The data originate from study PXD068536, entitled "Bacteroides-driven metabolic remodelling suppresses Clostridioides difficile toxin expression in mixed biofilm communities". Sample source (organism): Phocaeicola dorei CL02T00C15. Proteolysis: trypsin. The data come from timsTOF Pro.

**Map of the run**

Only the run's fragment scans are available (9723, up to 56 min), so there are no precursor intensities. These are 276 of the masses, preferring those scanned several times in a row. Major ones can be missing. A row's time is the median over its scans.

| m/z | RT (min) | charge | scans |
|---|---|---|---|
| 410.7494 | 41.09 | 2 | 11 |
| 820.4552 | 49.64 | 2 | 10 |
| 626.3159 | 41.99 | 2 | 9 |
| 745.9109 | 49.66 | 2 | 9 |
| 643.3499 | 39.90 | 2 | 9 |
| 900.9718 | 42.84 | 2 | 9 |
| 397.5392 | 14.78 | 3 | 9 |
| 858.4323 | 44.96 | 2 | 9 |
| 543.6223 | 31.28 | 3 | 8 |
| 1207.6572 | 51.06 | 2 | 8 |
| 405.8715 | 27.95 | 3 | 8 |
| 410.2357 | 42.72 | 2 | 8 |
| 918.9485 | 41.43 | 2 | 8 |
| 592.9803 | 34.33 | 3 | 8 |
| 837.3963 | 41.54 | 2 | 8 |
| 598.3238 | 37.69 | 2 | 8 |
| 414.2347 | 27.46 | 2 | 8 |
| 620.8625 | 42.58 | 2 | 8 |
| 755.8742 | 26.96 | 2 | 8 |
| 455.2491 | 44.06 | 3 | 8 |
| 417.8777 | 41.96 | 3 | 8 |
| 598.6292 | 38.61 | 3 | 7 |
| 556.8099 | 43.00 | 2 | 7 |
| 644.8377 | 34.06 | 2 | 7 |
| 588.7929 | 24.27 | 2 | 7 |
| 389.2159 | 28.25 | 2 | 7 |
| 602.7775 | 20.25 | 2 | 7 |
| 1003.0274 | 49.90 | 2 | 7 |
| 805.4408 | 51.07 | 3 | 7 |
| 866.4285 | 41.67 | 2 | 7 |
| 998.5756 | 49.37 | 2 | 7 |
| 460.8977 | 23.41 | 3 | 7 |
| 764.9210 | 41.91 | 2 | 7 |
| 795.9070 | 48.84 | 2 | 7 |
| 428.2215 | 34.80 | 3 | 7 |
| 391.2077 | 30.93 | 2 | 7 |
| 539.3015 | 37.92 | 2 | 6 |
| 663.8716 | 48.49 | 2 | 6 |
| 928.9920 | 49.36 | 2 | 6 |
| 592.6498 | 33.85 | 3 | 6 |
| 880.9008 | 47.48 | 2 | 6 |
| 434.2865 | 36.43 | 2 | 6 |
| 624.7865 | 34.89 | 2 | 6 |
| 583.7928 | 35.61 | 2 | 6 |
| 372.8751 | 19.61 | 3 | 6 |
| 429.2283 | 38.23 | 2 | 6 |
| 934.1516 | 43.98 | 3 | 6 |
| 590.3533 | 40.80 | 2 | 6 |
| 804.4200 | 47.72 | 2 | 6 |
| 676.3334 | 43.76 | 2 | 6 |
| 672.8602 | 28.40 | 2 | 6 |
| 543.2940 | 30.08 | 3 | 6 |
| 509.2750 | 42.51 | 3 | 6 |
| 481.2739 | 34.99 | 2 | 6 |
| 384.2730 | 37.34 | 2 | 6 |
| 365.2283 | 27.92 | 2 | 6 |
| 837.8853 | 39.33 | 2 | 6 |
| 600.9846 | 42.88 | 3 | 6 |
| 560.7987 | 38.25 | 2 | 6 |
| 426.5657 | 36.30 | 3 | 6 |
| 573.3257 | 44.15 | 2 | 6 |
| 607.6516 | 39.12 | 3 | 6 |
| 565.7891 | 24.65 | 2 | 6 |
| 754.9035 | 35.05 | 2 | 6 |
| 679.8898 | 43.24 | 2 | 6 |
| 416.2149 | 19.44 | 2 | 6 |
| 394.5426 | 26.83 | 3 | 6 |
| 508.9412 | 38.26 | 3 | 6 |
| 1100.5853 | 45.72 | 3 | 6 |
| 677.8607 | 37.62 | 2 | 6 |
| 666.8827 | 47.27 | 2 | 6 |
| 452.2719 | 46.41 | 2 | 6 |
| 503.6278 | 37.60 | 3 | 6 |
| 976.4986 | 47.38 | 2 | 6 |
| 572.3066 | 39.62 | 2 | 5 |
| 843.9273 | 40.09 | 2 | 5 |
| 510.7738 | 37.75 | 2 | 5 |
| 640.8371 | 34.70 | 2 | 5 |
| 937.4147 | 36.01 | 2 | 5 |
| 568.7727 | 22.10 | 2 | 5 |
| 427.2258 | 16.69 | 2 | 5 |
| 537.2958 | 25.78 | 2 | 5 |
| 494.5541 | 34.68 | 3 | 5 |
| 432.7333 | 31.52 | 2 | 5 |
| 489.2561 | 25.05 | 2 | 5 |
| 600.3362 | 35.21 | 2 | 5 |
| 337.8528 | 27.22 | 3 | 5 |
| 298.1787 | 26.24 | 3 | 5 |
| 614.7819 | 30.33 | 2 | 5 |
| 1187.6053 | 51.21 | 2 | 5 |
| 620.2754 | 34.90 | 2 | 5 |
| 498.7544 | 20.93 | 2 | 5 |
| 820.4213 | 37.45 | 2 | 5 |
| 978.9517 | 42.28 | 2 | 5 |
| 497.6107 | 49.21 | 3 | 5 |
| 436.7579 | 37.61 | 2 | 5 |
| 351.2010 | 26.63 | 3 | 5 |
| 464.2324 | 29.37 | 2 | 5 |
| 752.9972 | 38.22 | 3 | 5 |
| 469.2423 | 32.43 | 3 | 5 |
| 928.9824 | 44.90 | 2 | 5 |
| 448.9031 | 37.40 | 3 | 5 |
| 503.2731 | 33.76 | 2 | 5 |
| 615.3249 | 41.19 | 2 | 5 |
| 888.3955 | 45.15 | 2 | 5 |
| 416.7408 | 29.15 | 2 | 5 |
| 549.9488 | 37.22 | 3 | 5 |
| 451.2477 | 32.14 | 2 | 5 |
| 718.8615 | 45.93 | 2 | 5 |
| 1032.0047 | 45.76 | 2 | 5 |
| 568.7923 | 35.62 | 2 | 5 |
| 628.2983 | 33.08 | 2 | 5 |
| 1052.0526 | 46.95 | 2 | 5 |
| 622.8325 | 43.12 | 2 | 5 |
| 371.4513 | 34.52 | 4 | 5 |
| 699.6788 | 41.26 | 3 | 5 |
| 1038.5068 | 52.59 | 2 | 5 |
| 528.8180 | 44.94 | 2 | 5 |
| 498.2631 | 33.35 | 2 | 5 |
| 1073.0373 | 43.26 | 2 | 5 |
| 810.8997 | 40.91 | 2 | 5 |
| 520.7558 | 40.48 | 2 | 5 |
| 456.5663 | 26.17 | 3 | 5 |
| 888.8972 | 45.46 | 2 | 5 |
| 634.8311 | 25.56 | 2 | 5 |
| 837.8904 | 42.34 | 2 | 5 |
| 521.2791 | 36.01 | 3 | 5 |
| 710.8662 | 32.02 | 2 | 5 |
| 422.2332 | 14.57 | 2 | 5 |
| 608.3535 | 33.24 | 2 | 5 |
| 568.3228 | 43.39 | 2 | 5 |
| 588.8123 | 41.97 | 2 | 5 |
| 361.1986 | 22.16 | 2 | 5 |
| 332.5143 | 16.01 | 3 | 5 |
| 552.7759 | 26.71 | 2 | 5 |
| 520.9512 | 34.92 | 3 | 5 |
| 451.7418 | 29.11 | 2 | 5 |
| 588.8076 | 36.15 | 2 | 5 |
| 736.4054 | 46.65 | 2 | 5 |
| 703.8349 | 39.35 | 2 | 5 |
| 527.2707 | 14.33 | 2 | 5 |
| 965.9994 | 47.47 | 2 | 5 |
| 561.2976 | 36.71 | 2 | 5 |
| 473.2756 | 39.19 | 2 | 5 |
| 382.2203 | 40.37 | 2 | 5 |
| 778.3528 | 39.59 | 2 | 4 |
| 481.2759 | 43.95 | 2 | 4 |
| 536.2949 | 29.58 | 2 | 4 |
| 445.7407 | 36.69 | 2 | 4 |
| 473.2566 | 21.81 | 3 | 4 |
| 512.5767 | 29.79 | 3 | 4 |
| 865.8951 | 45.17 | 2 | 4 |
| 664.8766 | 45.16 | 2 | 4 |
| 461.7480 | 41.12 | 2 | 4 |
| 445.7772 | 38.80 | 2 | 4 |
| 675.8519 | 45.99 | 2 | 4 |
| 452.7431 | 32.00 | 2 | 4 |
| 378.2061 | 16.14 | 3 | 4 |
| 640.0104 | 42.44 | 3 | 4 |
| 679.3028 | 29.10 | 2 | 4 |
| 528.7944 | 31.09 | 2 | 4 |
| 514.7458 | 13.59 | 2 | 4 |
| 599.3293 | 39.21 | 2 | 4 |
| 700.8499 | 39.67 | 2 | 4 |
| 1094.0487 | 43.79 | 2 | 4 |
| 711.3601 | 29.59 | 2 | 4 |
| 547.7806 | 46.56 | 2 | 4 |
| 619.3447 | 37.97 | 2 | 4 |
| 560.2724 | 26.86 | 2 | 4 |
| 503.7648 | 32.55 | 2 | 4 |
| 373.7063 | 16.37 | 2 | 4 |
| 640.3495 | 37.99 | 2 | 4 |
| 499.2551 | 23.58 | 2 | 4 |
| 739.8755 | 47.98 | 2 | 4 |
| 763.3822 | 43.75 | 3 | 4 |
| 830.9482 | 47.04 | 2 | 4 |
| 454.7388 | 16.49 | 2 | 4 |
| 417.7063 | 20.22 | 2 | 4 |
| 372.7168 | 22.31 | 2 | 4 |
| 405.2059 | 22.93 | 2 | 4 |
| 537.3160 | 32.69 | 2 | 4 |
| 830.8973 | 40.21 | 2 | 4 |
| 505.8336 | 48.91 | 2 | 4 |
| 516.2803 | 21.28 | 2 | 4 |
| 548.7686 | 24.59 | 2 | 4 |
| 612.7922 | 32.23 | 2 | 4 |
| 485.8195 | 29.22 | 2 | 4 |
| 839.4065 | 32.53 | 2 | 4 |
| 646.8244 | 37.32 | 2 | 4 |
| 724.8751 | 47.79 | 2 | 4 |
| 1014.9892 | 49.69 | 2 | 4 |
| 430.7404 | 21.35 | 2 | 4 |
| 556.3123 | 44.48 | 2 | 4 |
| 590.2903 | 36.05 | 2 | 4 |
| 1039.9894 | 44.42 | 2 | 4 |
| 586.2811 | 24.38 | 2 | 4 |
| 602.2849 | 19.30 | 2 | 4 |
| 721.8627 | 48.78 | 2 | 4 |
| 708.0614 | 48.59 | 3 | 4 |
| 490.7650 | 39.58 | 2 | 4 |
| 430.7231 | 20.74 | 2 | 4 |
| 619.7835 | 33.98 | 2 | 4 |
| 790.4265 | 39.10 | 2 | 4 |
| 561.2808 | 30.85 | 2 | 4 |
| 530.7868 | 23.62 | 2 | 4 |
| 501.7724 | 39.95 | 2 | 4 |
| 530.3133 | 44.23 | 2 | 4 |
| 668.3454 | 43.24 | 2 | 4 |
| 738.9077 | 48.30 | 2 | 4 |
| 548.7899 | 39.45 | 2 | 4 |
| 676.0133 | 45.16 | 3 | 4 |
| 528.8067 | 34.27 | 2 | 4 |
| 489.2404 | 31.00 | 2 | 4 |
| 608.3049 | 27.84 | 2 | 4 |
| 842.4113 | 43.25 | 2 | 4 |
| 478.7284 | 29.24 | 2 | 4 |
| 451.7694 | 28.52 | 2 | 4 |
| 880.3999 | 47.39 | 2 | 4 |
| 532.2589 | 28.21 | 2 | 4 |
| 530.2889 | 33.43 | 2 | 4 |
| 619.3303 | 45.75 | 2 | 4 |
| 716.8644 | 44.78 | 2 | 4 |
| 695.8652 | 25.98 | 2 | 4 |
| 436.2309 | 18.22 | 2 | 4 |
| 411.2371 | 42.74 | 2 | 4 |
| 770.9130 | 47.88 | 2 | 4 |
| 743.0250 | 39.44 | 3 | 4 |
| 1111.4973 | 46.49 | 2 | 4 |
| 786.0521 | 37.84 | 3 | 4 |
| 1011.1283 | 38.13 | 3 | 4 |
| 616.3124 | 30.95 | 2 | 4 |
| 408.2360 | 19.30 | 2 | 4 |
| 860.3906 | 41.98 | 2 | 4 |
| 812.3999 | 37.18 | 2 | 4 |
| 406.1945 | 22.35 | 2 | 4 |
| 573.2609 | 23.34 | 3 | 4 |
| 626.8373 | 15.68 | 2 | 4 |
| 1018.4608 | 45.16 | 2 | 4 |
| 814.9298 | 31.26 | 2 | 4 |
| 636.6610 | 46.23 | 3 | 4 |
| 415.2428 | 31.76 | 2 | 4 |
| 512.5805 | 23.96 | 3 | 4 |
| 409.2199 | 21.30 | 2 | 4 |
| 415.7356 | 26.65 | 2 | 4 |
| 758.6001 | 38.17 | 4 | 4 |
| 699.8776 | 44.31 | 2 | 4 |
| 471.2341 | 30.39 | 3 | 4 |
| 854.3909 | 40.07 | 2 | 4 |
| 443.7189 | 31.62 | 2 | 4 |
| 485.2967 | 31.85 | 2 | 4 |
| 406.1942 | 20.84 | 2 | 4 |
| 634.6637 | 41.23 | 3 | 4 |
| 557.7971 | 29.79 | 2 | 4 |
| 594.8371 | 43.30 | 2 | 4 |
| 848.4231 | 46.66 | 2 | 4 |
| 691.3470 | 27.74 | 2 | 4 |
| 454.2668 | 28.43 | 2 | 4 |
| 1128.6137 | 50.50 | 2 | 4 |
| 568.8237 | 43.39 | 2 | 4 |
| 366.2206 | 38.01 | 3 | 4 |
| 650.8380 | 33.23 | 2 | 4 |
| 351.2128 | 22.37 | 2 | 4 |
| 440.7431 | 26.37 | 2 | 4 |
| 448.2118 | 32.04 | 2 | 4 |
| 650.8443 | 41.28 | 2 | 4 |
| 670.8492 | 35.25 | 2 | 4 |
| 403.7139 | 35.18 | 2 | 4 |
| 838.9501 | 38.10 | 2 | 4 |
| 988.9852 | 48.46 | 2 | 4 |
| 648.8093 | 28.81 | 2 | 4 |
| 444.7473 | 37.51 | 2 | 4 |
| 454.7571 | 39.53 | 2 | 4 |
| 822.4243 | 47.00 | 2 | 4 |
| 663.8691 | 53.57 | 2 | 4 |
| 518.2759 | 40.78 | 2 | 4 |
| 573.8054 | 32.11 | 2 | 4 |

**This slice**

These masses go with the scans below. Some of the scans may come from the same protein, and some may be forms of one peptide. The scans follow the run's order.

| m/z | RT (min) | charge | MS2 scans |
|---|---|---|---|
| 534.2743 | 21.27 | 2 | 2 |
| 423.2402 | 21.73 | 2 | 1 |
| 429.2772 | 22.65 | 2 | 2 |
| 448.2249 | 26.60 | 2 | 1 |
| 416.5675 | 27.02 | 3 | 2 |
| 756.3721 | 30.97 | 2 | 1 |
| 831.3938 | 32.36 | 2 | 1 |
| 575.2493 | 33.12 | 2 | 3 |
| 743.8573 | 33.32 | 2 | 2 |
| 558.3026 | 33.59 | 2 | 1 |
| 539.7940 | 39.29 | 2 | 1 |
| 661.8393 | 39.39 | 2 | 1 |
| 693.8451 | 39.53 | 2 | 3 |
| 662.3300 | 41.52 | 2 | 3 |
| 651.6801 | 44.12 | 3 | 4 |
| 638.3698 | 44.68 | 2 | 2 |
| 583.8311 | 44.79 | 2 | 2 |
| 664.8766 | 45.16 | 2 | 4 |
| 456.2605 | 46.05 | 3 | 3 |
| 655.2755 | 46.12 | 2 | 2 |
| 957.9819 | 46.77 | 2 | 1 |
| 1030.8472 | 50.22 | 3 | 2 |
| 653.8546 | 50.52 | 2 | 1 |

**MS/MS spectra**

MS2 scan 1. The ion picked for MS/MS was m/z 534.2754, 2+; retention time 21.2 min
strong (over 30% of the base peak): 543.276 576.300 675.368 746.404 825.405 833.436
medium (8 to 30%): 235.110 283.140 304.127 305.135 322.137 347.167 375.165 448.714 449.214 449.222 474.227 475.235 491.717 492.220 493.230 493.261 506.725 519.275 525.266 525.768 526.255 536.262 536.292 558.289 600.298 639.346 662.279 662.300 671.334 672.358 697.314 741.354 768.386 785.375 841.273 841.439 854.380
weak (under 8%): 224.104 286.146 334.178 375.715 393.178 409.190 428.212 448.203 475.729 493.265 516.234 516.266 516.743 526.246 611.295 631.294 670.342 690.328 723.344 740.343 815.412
Matches:
1) AYSAVGPSTSK: 99%
Fragment matches: 519.275 y5; 576.300 y6; 675.368 y7; 746.404 y8; 833.436 y9; 235.110 b2; 322.137 b3; 393.178 b4; 558.289 y6-H2O; 304.127 b3-H2O; 375.165 b4-H2O; 525.266 p-H2O 2+; 525.768 p-H2O 2+ isotope

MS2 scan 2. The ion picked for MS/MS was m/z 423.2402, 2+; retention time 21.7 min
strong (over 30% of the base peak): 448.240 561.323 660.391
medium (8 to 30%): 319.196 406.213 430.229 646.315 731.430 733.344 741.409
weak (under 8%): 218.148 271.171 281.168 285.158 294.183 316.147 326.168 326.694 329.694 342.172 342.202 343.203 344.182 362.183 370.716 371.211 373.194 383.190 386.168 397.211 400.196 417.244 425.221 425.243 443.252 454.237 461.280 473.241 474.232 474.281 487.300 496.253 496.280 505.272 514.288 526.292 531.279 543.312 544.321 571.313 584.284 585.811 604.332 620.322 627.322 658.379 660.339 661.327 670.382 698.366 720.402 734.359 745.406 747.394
Matches:
1) NAVLETAK: 99%
Fragment matches: 218.148 y2; 319.196 y3; 448.240 y4; 561.323 y5; 281.168 y5 2+; 660.391 y6; 731.430 y7; 285.158 b3; 430.229 y4-H2O; 543.312 y5-H2O; 326.168 internal-LET-H2O; 342.202 internal-VLE; 344.182 internal-LET; 443.252 internal-VLET

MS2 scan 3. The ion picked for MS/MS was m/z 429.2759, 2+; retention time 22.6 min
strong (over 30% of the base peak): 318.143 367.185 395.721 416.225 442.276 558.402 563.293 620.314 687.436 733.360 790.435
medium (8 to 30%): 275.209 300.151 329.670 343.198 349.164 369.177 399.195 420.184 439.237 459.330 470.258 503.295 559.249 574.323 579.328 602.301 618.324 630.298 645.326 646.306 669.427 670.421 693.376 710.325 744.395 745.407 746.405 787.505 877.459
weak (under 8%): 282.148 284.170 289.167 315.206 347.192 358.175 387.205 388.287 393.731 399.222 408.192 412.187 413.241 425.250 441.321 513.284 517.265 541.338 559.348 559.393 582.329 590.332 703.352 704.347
Matches:
1) AVEVALKK: 99%
Fragment matches: 275.209 y2; 388.287 y3; 459.330 y4; 558.402 y5; 687.436 y6; 300.151 b3; 399.222 b4; 470.258 b5; 669.427 y6-H2O; 670.421 y6-NH3; 282.148 b3-H2O

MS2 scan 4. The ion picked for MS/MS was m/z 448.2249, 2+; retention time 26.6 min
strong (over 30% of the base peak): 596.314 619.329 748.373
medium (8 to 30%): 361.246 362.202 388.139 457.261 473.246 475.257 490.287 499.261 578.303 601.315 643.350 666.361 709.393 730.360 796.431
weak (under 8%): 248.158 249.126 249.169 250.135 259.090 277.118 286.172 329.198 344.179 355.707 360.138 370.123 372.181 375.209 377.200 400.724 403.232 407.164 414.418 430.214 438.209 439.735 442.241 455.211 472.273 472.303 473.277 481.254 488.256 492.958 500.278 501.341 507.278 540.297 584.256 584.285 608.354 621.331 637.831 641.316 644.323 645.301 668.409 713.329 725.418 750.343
Matches:
1) FEEELTK: 99%
Fragment matches: 248.158 y2; 361.246 y3; 490.287 y4; 619.329 y5; 748.373 y6; 277.118 b2; 472.273 y4-H2O; 601.315 y5-H2O; 730.360 y6-H2O; 249.126 a2; 344.179 internal-ELT

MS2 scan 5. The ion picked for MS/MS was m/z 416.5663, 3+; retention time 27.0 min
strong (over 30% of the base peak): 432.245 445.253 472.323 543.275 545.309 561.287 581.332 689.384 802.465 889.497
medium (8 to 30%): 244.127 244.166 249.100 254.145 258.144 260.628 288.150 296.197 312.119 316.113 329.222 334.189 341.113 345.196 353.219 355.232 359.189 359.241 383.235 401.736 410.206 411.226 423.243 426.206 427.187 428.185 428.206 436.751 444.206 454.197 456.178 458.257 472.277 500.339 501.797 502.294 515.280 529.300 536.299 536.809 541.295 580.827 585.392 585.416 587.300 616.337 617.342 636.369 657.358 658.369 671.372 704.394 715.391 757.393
Matches:
1) SASLSLKEEGVK: 99%
Fragment matches: 432.245 y4; 561.287 y5; 689.384 y6; 345.196 y6 2+; 802.465 y7; 401.736 y7 2+; 889.497 y8; 445.253 y8 2+; 501.797 y9 2+; 545.309 y10 2+; 580.827 y11 2+; 359.189 b4; 543.275 y5-H2O; 671.372 y6-H2O; 536.299 y10-H2O 2+; 541.295 b6-H2O; 258.144 internal-KE; 316.113 internal-EEG; 444.206 internal-KEEG; 458.257 internal-SLKE

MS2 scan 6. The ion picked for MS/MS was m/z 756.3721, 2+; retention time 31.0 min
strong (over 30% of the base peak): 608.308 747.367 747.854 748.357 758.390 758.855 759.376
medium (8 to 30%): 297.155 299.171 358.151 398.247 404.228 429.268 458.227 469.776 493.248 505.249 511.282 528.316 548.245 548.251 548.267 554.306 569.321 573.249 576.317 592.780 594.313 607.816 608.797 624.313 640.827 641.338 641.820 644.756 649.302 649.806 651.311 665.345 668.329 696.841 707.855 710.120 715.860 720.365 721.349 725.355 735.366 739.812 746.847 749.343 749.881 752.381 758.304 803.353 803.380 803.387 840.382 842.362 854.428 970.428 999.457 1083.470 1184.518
Matches:
1) TLLTNEDGTYTQR: 99%
Fragment matches: 404.228 y3; 668.329 y5; 725.355 y6; 840.382 y7; 1083.470 y9; 1184.518 y10; 649.302 y11 2+; 429.268 b4; 651.311 y5-NH3; 696.841 y12-H2O 2+; 747.367 p-H2O 2+; 747.854 p-NH3 2+; 748.357 p-NH3 2+ isotope

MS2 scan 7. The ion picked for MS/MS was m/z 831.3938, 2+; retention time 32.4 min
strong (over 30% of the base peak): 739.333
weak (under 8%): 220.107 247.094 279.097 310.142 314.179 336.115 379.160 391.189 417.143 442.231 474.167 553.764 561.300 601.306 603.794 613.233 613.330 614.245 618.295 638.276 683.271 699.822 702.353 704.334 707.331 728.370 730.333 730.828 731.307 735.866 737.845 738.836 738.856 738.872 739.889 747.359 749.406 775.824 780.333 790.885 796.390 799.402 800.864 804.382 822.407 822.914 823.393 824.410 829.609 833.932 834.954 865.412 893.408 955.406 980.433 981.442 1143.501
Matches: no confident match

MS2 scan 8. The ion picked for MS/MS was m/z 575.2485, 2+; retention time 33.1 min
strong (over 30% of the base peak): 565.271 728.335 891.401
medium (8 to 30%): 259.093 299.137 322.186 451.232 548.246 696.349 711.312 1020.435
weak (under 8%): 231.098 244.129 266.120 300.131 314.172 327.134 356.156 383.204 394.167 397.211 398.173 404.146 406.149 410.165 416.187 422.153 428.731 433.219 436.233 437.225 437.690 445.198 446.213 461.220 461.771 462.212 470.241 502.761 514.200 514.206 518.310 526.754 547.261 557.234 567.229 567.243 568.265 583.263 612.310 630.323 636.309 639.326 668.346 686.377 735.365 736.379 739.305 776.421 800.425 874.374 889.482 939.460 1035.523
Matches:
1) EEYYNEFR: 99%
Fragment matches: 322.186 y2; 451.232 y3; 565.271 y4; 728.335 y5; 891.401 y6; 1020.435 y7; 259.093 b2; 422.153 b3; 433.219 y3-H2O; 547.261 y4-H2O; 548.246 y4-NH3; 711.312 y5-NH3; 356.156 y5-NH3 2+; 874.374 y6-NH3; 437.690 y6-NH3 2+; 404.146 b3-H2O; 231.098 a2; 394.167 a3; 299.137 internal-YY-CO; 327.134 internal-YY

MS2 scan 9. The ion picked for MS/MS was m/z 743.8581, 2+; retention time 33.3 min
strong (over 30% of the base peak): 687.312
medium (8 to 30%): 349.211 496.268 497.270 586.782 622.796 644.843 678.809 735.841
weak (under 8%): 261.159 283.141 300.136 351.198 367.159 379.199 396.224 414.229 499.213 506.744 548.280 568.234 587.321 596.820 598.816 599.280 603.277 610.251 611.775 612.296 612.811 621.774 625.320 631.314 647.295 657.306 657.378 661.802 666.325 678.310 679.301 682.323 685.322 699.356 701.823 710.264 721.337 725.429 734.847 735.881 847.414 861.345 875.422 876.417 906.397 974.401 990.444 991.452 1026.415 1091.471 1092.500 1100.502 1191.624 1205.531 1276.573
Matches:
1) IPANTDSYEFTTK: 99%
Fragment matches: 349.211 y3; 496.268 y4; 625.320 y5; 875.422 y7; 990.444 y8; 1091.471 y9; 1205.531 y10; 603.277 y10 2+; 1276.573 y11; 687.312 y12 2+; 396.224 b4; 497.270 b5; 612.296 b6; 991.452 b9; 678.310 y12-H2O 2+; 678.809 y12-NH3 2+; 379.199 b4-NH3; 974.401 b9-NH3; 734.847 p-H2O 2+; 283.141 internal-PAN; 499.213 internal-PANTD

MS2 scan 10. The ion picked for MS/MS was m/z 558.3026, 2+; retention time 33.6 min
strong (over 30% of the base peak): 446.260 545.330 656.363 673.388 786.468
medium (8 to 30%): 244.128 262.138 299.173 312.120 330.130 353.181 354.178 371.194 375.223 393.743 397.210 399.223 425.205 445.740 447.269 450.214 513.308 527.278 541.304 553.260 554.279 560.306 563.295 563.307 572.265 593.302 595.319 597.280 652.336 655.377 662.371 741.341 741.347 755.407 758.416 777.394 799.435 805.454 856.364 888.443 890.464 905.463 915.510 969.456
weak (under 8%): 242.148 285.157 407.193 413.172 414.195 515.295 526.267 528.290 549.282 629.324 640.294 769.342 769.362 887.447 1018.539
Matches:
1) EAEIQVAIDK: 99%
Fragment matches: 262.138 y2; 375.223 y3; 446.260 y4; 545.330 y5; 673.388 y6; 786.468 y7; 393.743 y7 2+; 915.510 y8; 330.130 b3; 244.128 y2-H2O; 655.377 y6-H2O; 656.363 y6-NH3; 312.120 b3-H2O; 425.205 b4-H2O; 553.260 b5-H2O; 652.336 b6-H2O; 242.148 internal-IQ; 299.173 internal-QVA; 353.181 internal-EIQ-H2O; 371.194 internal-EIQ; 399.223 internal-VAID

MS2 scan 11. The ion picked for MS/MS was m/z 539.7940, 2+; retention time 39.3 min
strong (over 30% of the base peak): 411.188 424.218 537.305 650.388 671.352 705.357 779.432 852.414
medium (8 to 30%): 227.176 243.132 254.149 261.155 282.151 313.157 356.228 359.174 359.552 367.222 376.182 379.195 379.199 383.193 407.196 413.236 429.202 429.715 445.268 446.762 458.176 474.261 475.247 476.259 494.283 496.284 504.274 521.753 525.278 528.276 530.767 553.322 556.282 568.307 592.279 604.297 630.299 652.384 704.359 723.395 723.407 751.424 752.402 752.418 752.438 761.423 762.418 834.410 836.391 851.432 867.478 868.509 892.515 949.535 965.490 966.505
Matches:
1) EGIELIYNK: 99%
Fragment matches: 261.155 y2; 424.218 y3; 537.305 y4; 650.388 y5; 779.432 y6; 892.515 y7; 446.762 y7 2+; 949.535 y8; 429.202 b4; 407.196 y3-NH3; 761.423 y6-H2O; 411.188 b4-H2O; 227.176 internal-LI; 243.132 internal-IE

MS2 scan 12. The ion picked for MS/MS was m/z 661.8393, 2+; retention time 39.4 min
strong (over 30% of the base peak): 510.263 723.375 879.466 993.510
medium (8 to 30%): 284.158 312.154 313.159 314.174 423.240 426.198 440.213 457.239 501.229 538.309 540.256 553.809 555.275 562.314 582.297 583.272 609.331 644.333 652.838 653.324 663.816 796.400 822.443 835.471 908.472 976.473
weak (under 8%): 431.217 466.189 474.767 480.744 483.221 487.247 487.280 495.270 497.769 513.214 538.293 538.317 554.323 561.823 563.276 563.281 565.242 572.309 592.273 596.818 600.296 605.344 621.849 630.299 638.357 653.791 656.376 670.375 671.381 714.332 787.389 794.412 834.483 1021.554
Matches:
1) DTLNGVNVSFTR: 99%
Fragment matches: 423.240 y3; 510.263 y4; 609.331 y5; 723.375 y6; 822.443 y7; 879.466 y8; 993.510 y9; 553.809 y10 2+; 501.229 b5; 600.296 b6; 714.332 b7; 976.473 y9-NH3; 312.154 b3-H2O; 426.198 b4-H2O; 483.221 b5-H2O; 582.297 b6-H2O; 583.272 b6-NH3; 652.838 p-H2O 2+; 653.324 p-NH3 2+

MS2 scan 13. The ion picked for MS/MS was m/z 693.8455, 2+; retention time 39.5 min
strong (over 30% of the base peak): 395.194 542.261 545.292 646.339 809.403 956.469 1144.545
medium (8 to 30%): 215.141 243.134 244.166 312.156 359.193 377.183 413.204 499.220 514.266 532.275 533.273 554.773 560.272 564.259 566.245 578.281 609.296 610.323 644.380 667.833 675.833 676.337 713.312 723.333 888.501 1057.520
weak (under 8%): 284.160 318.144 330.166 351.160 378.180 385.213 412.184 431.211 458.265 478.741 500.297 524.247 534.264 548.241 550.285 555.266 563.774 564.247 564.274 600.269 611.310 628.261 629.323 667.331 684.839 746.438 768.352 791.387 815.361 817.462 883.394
Matches:
1) ELSTFYTSVDPK: 99%
Fragment matches: 244.166 y2; 359.193 y3; 458.265 y4; 545.292 y5; 646.339 y6; 809.403 y7; 956.469 y8; 478.741 y8 2+; 1057.520 y9; 1144.545 y10; 629.323 y11 2+; 243.134 b2; 330.166 b3; 431.211 b4; 578.281 b5; 791.387 y7-H2O; 563.774 y10-H2O 2+; 564.274 y10-NH3 2+; 312.156 b3-H2O; 413.204 b4-H2O; 560.272 b5-H2O; 723.333 b6-H2O; 215.141 a2; 550.285 a5; 684.839 p-H2O 2+; 412.184 internal-TFY; 499.220 internal-STFY

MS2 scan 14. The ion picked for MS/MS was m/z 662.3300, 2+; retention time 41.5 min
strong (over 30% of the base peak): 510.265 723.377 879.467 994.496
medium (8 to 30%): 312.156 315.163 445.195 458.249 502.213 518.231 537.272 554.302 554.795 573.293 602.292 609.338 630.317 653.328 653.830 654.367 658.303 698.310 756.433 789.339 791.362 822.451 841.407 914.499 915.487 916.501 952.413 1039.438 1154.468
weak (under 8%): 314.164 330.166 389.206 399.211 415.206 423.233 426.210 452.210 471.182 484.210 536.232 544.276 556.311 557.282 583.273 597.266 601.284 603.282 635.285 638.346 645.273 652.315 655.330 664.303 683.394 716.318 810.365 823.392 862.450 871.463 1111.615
Relative to scan 12, the neutral mass is about 0.98 Da heavier. Shared peaks include that scan's y3, y4, y5, y6, y7 and y8. Shifted by that mass, divided by the ion's charge: scan 12's b5 to 502.213, b6 to 601.284, y9 to 994.496, y10 2+ to 554.302.
Matches:
1) DTLN[Deamidated]GVNVSFTR: 99%
Fragment matches: 423.233 y3; 510.265 y4; 609.338 y5; 723.377 y6; 822.451 y7; 879.467 y8; 994.496 y9; 554.302 y10 2+; 330.166 b3; 445.195 b4; 502.213 b5; 601.284 b6; 862.450 y8-NH3; 312.156 b3-H2O; 484.210 b5-H2O; 583.273 b6-H2O; 698.310 b7-NH3; 653.328 p-H2O 2+; 653.830 p-H2O 2+ isotope

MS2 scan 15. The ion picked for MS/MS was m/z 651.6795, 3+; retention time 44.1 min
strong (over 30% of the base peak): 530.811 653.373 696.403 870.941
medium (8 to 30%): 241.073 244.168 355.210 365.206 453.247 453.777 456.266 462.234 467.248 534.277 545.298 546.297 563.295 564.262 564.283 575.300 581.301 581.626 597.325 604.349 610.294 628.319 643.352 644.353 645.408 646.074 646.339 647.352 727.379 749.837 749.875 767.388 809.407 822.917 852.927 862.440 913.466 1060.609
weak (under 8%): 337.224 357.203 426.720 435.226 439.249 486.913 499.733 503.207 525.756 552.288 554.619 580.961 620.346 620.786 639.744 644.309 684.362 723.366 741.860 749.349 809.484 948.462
Compared with scan 13, the neutral mass is about 566.34 Da heavier. Recurring here: that scan's y2, y5, y6 and y7. Moved by the same mass: scan 13's b2 to 809.484 (b7 here).
Matches:
1) VIPEKELSTFYTSVDPK: 99%
Fragment matches: 244.168 y2; 545.298 y5; 646.339 y6; 809.407 y7; 870.941 y15 2+; 580.961 y15 3+; 439.249 b4; 696.403 b6; 809.484 b7; 564.262 y10-NH3 2+; 862.440 y15-NH3 2+; 597.325 internal-PEKEL; 684.362 internal-PEKELS

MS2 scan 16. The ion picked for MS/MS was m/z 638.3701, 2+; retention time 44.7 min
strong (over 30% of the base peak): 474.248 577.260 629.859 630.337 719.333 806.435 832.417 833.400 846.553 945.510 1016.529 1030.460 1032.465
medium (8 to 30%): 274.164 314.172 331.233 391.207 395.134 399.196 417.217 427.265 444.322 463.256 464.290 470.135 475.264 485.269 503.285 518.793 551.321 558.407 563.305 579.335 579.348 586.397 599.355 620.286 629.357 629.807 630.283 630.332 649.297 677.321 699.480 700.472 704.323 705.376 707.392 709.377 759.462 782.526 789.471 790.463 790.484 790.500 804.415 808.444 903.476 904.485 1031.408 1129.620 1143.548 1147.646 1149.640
Matches:
1) KDGEFAAIIALK: 99%
Fragment matches: 331.233 y3; 444.322 y4; 699.480 y7; 846.553 y8; 1147.646 y11; 577.260 b5; 719.333 b7; 832.417 b8; 945.510 b9; 1016.529 b10; 1129.620 b11; 630.283 b6-H2O; 629.357 p-H2O 2+; 629.859 p-NH3 2+

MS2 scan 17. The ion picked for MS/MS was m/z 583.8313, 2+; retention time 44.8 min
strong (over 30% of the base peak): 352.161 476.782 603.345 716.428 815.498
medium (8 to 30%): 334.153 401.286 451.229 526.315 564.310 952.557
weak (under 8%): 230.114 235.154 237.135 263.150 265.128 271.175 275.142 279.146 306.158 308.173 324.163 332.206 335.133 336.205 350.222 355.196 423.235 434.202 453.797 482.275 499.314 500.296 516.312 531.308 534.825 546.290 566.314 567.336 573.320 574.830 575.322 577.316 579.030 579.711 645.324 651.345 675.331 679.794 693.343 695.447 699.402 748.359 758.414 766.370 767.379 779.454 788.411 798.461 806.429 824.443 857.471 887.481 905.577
Matches: no confident match

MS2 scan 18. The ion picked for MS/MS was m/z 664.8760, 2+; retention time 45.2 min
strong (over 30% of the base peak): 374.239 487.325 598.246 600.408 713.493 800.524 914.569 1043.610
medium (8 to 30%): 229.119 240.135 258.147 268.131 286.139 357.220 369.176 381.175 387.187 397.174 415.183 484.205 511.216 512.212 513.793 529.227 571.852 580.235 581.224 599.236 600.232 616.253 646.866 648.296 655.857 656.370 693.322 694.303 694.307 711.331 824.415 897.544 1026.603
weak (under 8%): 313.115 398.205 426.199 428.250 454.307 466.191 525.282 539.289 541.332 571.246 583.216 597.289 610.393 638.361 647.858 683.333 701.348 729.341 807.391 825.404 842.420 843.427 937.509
Matches:
1) EGVENSILINIK: 99%
Fragment matches: 374.239 y3; 487.325 y4; 600.408 y5; 713.493 y6; 800.524 y7; 914.569 y8; 1043.610 y9; 286.139 b3; 415.183 b4; 529.227 b5; 616.253 b6; 729.341 b7; 842.420 b8; 897.544 y8-NH3; 513.793 y9-NH3 2+; 268.131 b3-H2O; 397.174 b4-H2O; 511.216 b5-H2O; 598.246 b6-H2O; 599.236 b6-NH3; 711.331 b7-H2O; 824.415 b8-H2O; 825.404 b8-NH3; 937.509 b9-H2O; 258.147 a3; 387.187 a4; 701.348 a7; 229.119 internal-VE; 428.250 internal-NSIL

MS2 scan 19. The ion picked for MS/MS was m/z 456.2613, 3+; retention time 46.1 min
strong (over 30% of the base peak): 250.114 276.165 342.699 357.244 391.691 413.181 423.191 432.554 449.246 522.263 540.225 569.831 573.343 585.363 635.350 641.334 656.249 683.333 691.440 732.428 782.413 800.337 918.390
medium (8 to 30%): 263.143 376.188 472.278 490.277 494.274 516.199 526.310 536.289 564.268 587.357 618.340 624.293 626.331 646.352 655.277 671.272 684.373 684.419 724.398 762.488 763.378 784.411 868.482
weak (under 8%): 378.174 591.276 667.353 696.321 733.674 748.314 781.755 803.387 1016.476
Matches:
1) VEHGVLFIDIPK: 99%
Fragment matches: 357.244 y3; 472.278 y4; 585.363 y5; 732.428 y6; 569.831 y10 2+; 423.191 b4; 522.263 b5; 635.350 b6; 782.413 b7

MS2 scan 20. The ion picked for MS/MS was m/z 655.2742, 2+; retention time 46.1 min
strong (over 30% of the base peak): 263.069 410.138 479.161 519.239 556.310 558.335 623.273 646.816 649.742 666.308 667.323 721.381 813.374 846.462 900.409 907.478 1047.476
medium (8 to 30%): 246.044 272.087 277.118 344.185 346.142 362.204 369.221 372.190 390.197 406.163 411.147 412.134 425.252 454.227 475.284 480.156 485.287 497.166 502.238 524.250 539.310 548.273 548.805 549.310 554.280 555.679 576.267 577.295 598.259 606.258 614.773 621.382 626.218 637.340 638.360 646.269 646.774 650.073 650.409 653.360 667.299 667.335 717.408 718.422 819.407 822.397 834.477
Matches:
1) DM[Oxidation]FSFFEENK: 99%
Fragment matches: 390.197 y3; 519.239 y4; 666.308 y5; 813.374 y6; 900.409 y7; 1047.476 y8; 263.069 b2; 410.138 b3; 497.166 b4; 372.190 y3-H2O; 346.142 b3-CH4SO; 479.161 b4-H2O; 623.273 p-CH4SO 2+; 646.269 p-H2O 2+; 406.163 internal-FEE; 646.774 p-H2O 2+ isotope

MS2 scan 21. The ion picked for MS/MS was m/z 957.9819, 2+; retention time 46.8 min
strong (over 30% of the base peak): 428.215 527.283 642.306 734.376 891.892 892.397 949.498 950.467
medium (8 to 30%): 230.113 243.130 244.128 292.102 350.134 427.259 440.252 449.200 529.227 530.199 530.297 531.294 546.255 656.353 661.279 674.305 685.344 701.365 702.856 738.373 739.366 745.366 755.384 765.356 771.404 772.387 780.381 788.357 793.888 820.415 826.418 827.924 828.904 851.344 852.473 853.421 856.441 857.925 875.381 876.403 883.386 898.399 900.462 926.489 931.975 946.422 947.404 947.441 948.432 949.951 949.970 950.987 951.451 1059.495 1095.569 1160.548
Matches:
1) GDNELIITLASNPSAEDR: 90%
Fragment matches: 674.305 y6; 788.357 y7; 875.381 y8; 946.422 y9; 1059.495 y10; 1160.548 y11; 529.227 b5; 642.306 b6; 755.384 b7; 856.441 b8; 685.344 y13-NH3 2+; 738.373 b7-NH3

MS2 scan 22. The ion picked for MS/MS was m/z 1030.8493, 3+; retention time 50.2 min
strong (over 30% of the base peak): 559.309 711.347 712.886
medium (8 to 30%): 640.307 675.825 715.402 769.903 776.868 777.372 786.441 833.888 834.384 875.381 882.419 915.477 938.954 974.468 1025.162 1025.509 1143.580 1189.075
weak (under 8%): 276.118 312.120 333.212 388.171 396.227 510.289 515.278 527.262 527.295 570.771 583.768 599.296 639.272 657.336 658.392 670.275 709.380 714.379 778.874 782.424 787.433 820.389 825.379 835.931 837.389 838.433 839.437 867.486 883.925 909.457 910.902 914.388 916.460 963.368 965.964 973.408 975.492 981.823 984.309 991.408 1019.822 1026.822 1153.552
Matches:
1) EAEAAAHGVAMQIAAMNPIAIDEAGVPESVK: 90%
Fragment matches: 333.212 y3; 559.309 y5; 715.402 y7; 786.441 y8; 915.477 y9; 1143.580 y11; 712.886 y14 2+; 769.903 y15 2+; 583.768 b12 2+; 640.307 b13 2+; 675.825 b14 2+; 711.347 b15 2+; 776.868 b16 2+; 833.888 b17 2+; 882.419 b18 2+; 938.954 b19 2+; 974.468 b20 2+; 599.296 y12-NH3 2+; 312.120 b3-H2O; 825.379 b17-NH3 2+; 965.964 b20-NH3 2+; 1025.162 p-NH3 3+; 396.227 internal-NPIA; 777.372 b16 2+ isotope; 834.384 b17 2+ isotope

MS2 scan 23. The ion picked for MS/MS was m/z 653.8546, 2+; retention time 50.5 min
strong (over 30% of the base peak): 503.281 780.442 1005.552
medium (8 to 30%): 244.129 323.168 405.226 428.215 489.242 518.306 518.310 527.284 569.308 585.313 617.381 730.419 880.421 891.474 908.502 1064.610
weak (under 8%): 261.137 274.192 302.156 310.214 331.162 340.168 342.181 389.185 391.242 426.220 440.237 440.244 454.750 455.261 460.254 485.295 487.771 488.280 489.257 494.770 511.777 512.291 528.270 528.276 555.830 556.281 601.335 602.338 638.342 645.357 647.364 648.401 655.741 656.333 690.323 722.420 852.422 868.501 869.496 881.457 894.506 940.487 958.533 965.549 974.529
Matches:
1) MGIPQYVLMVR: 99%
Fragment matches: 405.226 y3; 518.310 y4; 617.381 y5; 780.442 y6; 908.502 y7; 454.750 y7 2+; 1005.552 y8; 503.281 y8 2+; 302.156 b3; 690.323 b6; 891.474 y7-NH3; 494.770 y8-NH3 2+; 601.335 internal-PQYVL

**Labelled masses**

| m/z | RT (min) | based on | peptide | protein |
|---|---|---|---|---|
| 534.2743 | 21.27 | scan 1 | AYSAVGPSTSK | DUF4270 domain-containing protein (A0AAE4LRG6) |
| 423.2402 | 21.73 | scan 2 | NAVLETAK | Antibiotic biosynthesis monooxygenase (A0A5C6KWI9) |
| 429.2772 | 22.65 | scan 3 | AVEVALKK | tsf |
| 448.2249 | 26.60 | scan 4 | FEEELTK | DUF4270 domain-containing protein (A0AAE4LRG6) |
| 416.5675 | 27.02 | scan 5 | SASLSLKEEGVK | Uncharacterized protein (A0A076ILE5) |
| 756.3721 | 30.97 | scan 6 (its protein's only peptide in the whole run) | TLLTNEDGTYTQR | Dioxygenase (A0A076IL81) (rests on one peptide) |
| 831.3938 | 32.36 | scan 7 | unknown | - |
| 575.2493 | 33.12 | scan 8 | EEYYNEFR | Uncharacterized protein (A0A854LJY6) |
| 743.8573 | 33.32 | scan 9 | IPANTDSYEFTTK | DUF4270 domain-containing protein (A0AAE4LRG6) |
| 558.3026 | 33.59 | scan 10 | EAEIQVAIDK | tsf |
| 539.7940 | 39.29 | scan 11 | EGIELIYNK | grpE |
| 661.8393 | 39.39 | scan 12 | DTLNGVNVSFTR | DUF4270 domain-containing protein (A0AAE4LRG6) |
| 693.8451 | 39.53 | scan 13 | ELSTFYTSVDPK | DUF4270 domain-containing protein (A0AAE4LRG6) |
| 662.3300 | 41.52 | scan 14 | DTLN[Deamidated]GVNVSFTR | DUF4270 domain-containing protein (A0AAE4LRG6) |
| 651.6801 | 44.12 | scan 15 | VIPEKELSTFYTSVDPK | DUF4270 domain-containing protein (A0AAE4LRG6) |
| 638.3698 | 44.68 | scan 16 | KDGEFAAIIALK | tsf |
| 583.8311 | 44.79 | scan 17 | unknown | - |
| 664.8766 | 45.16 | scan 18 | EGVENSILINIK | Uncharacterized protein (A0A076ILE5) |
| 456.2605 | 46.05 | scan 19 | VEHGVLFIDIPK | Hsp20 family protein (A0A4R4GLT7) |
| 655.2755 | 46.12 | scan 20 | DM[Oxidation]FSFFEENK | DUF4270 domain-containing protein (A0AAE4LRG6) |
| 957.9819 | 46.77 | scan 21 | GDNELIITLASNPSAEDR | BACON domain-containing protein (A0A412ZCU8) |
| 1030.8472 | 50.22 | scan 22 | EAEAAAHGVAMQIAAMNPIAIDEAGVPESVK | tsf |
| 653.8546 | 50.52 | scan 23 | MGIPQYVLMVR | DUF4270 domain-containing protein (A0AAE4LRG6) |

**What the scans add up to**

- Scans 1, 4, 9, 12, 13, 14, 15, 20 and 23: 8 peptides of DUF4270 domain-containing protein (RVH45_03675, A0AAE4LRG6). These scans cover residues 36-48, 91-97, 128-144, 158-168, 320-331, 341-351 and 354-363 of its 476 residues.
- Scans 3, 10, 16 and 22: 4 peptides of Elongation factor Ts (tsf, A0A5C6K7X8). These scans cover residues 65-76, 168-208 and 217-224 of its 329 residues.
- Scans 5 and 18: 2 peptides of Uncharacterized protein (CE91St7_28450, A0A076ILE5). These scans cover residues 64-75 and 85-96 of its 107 residues.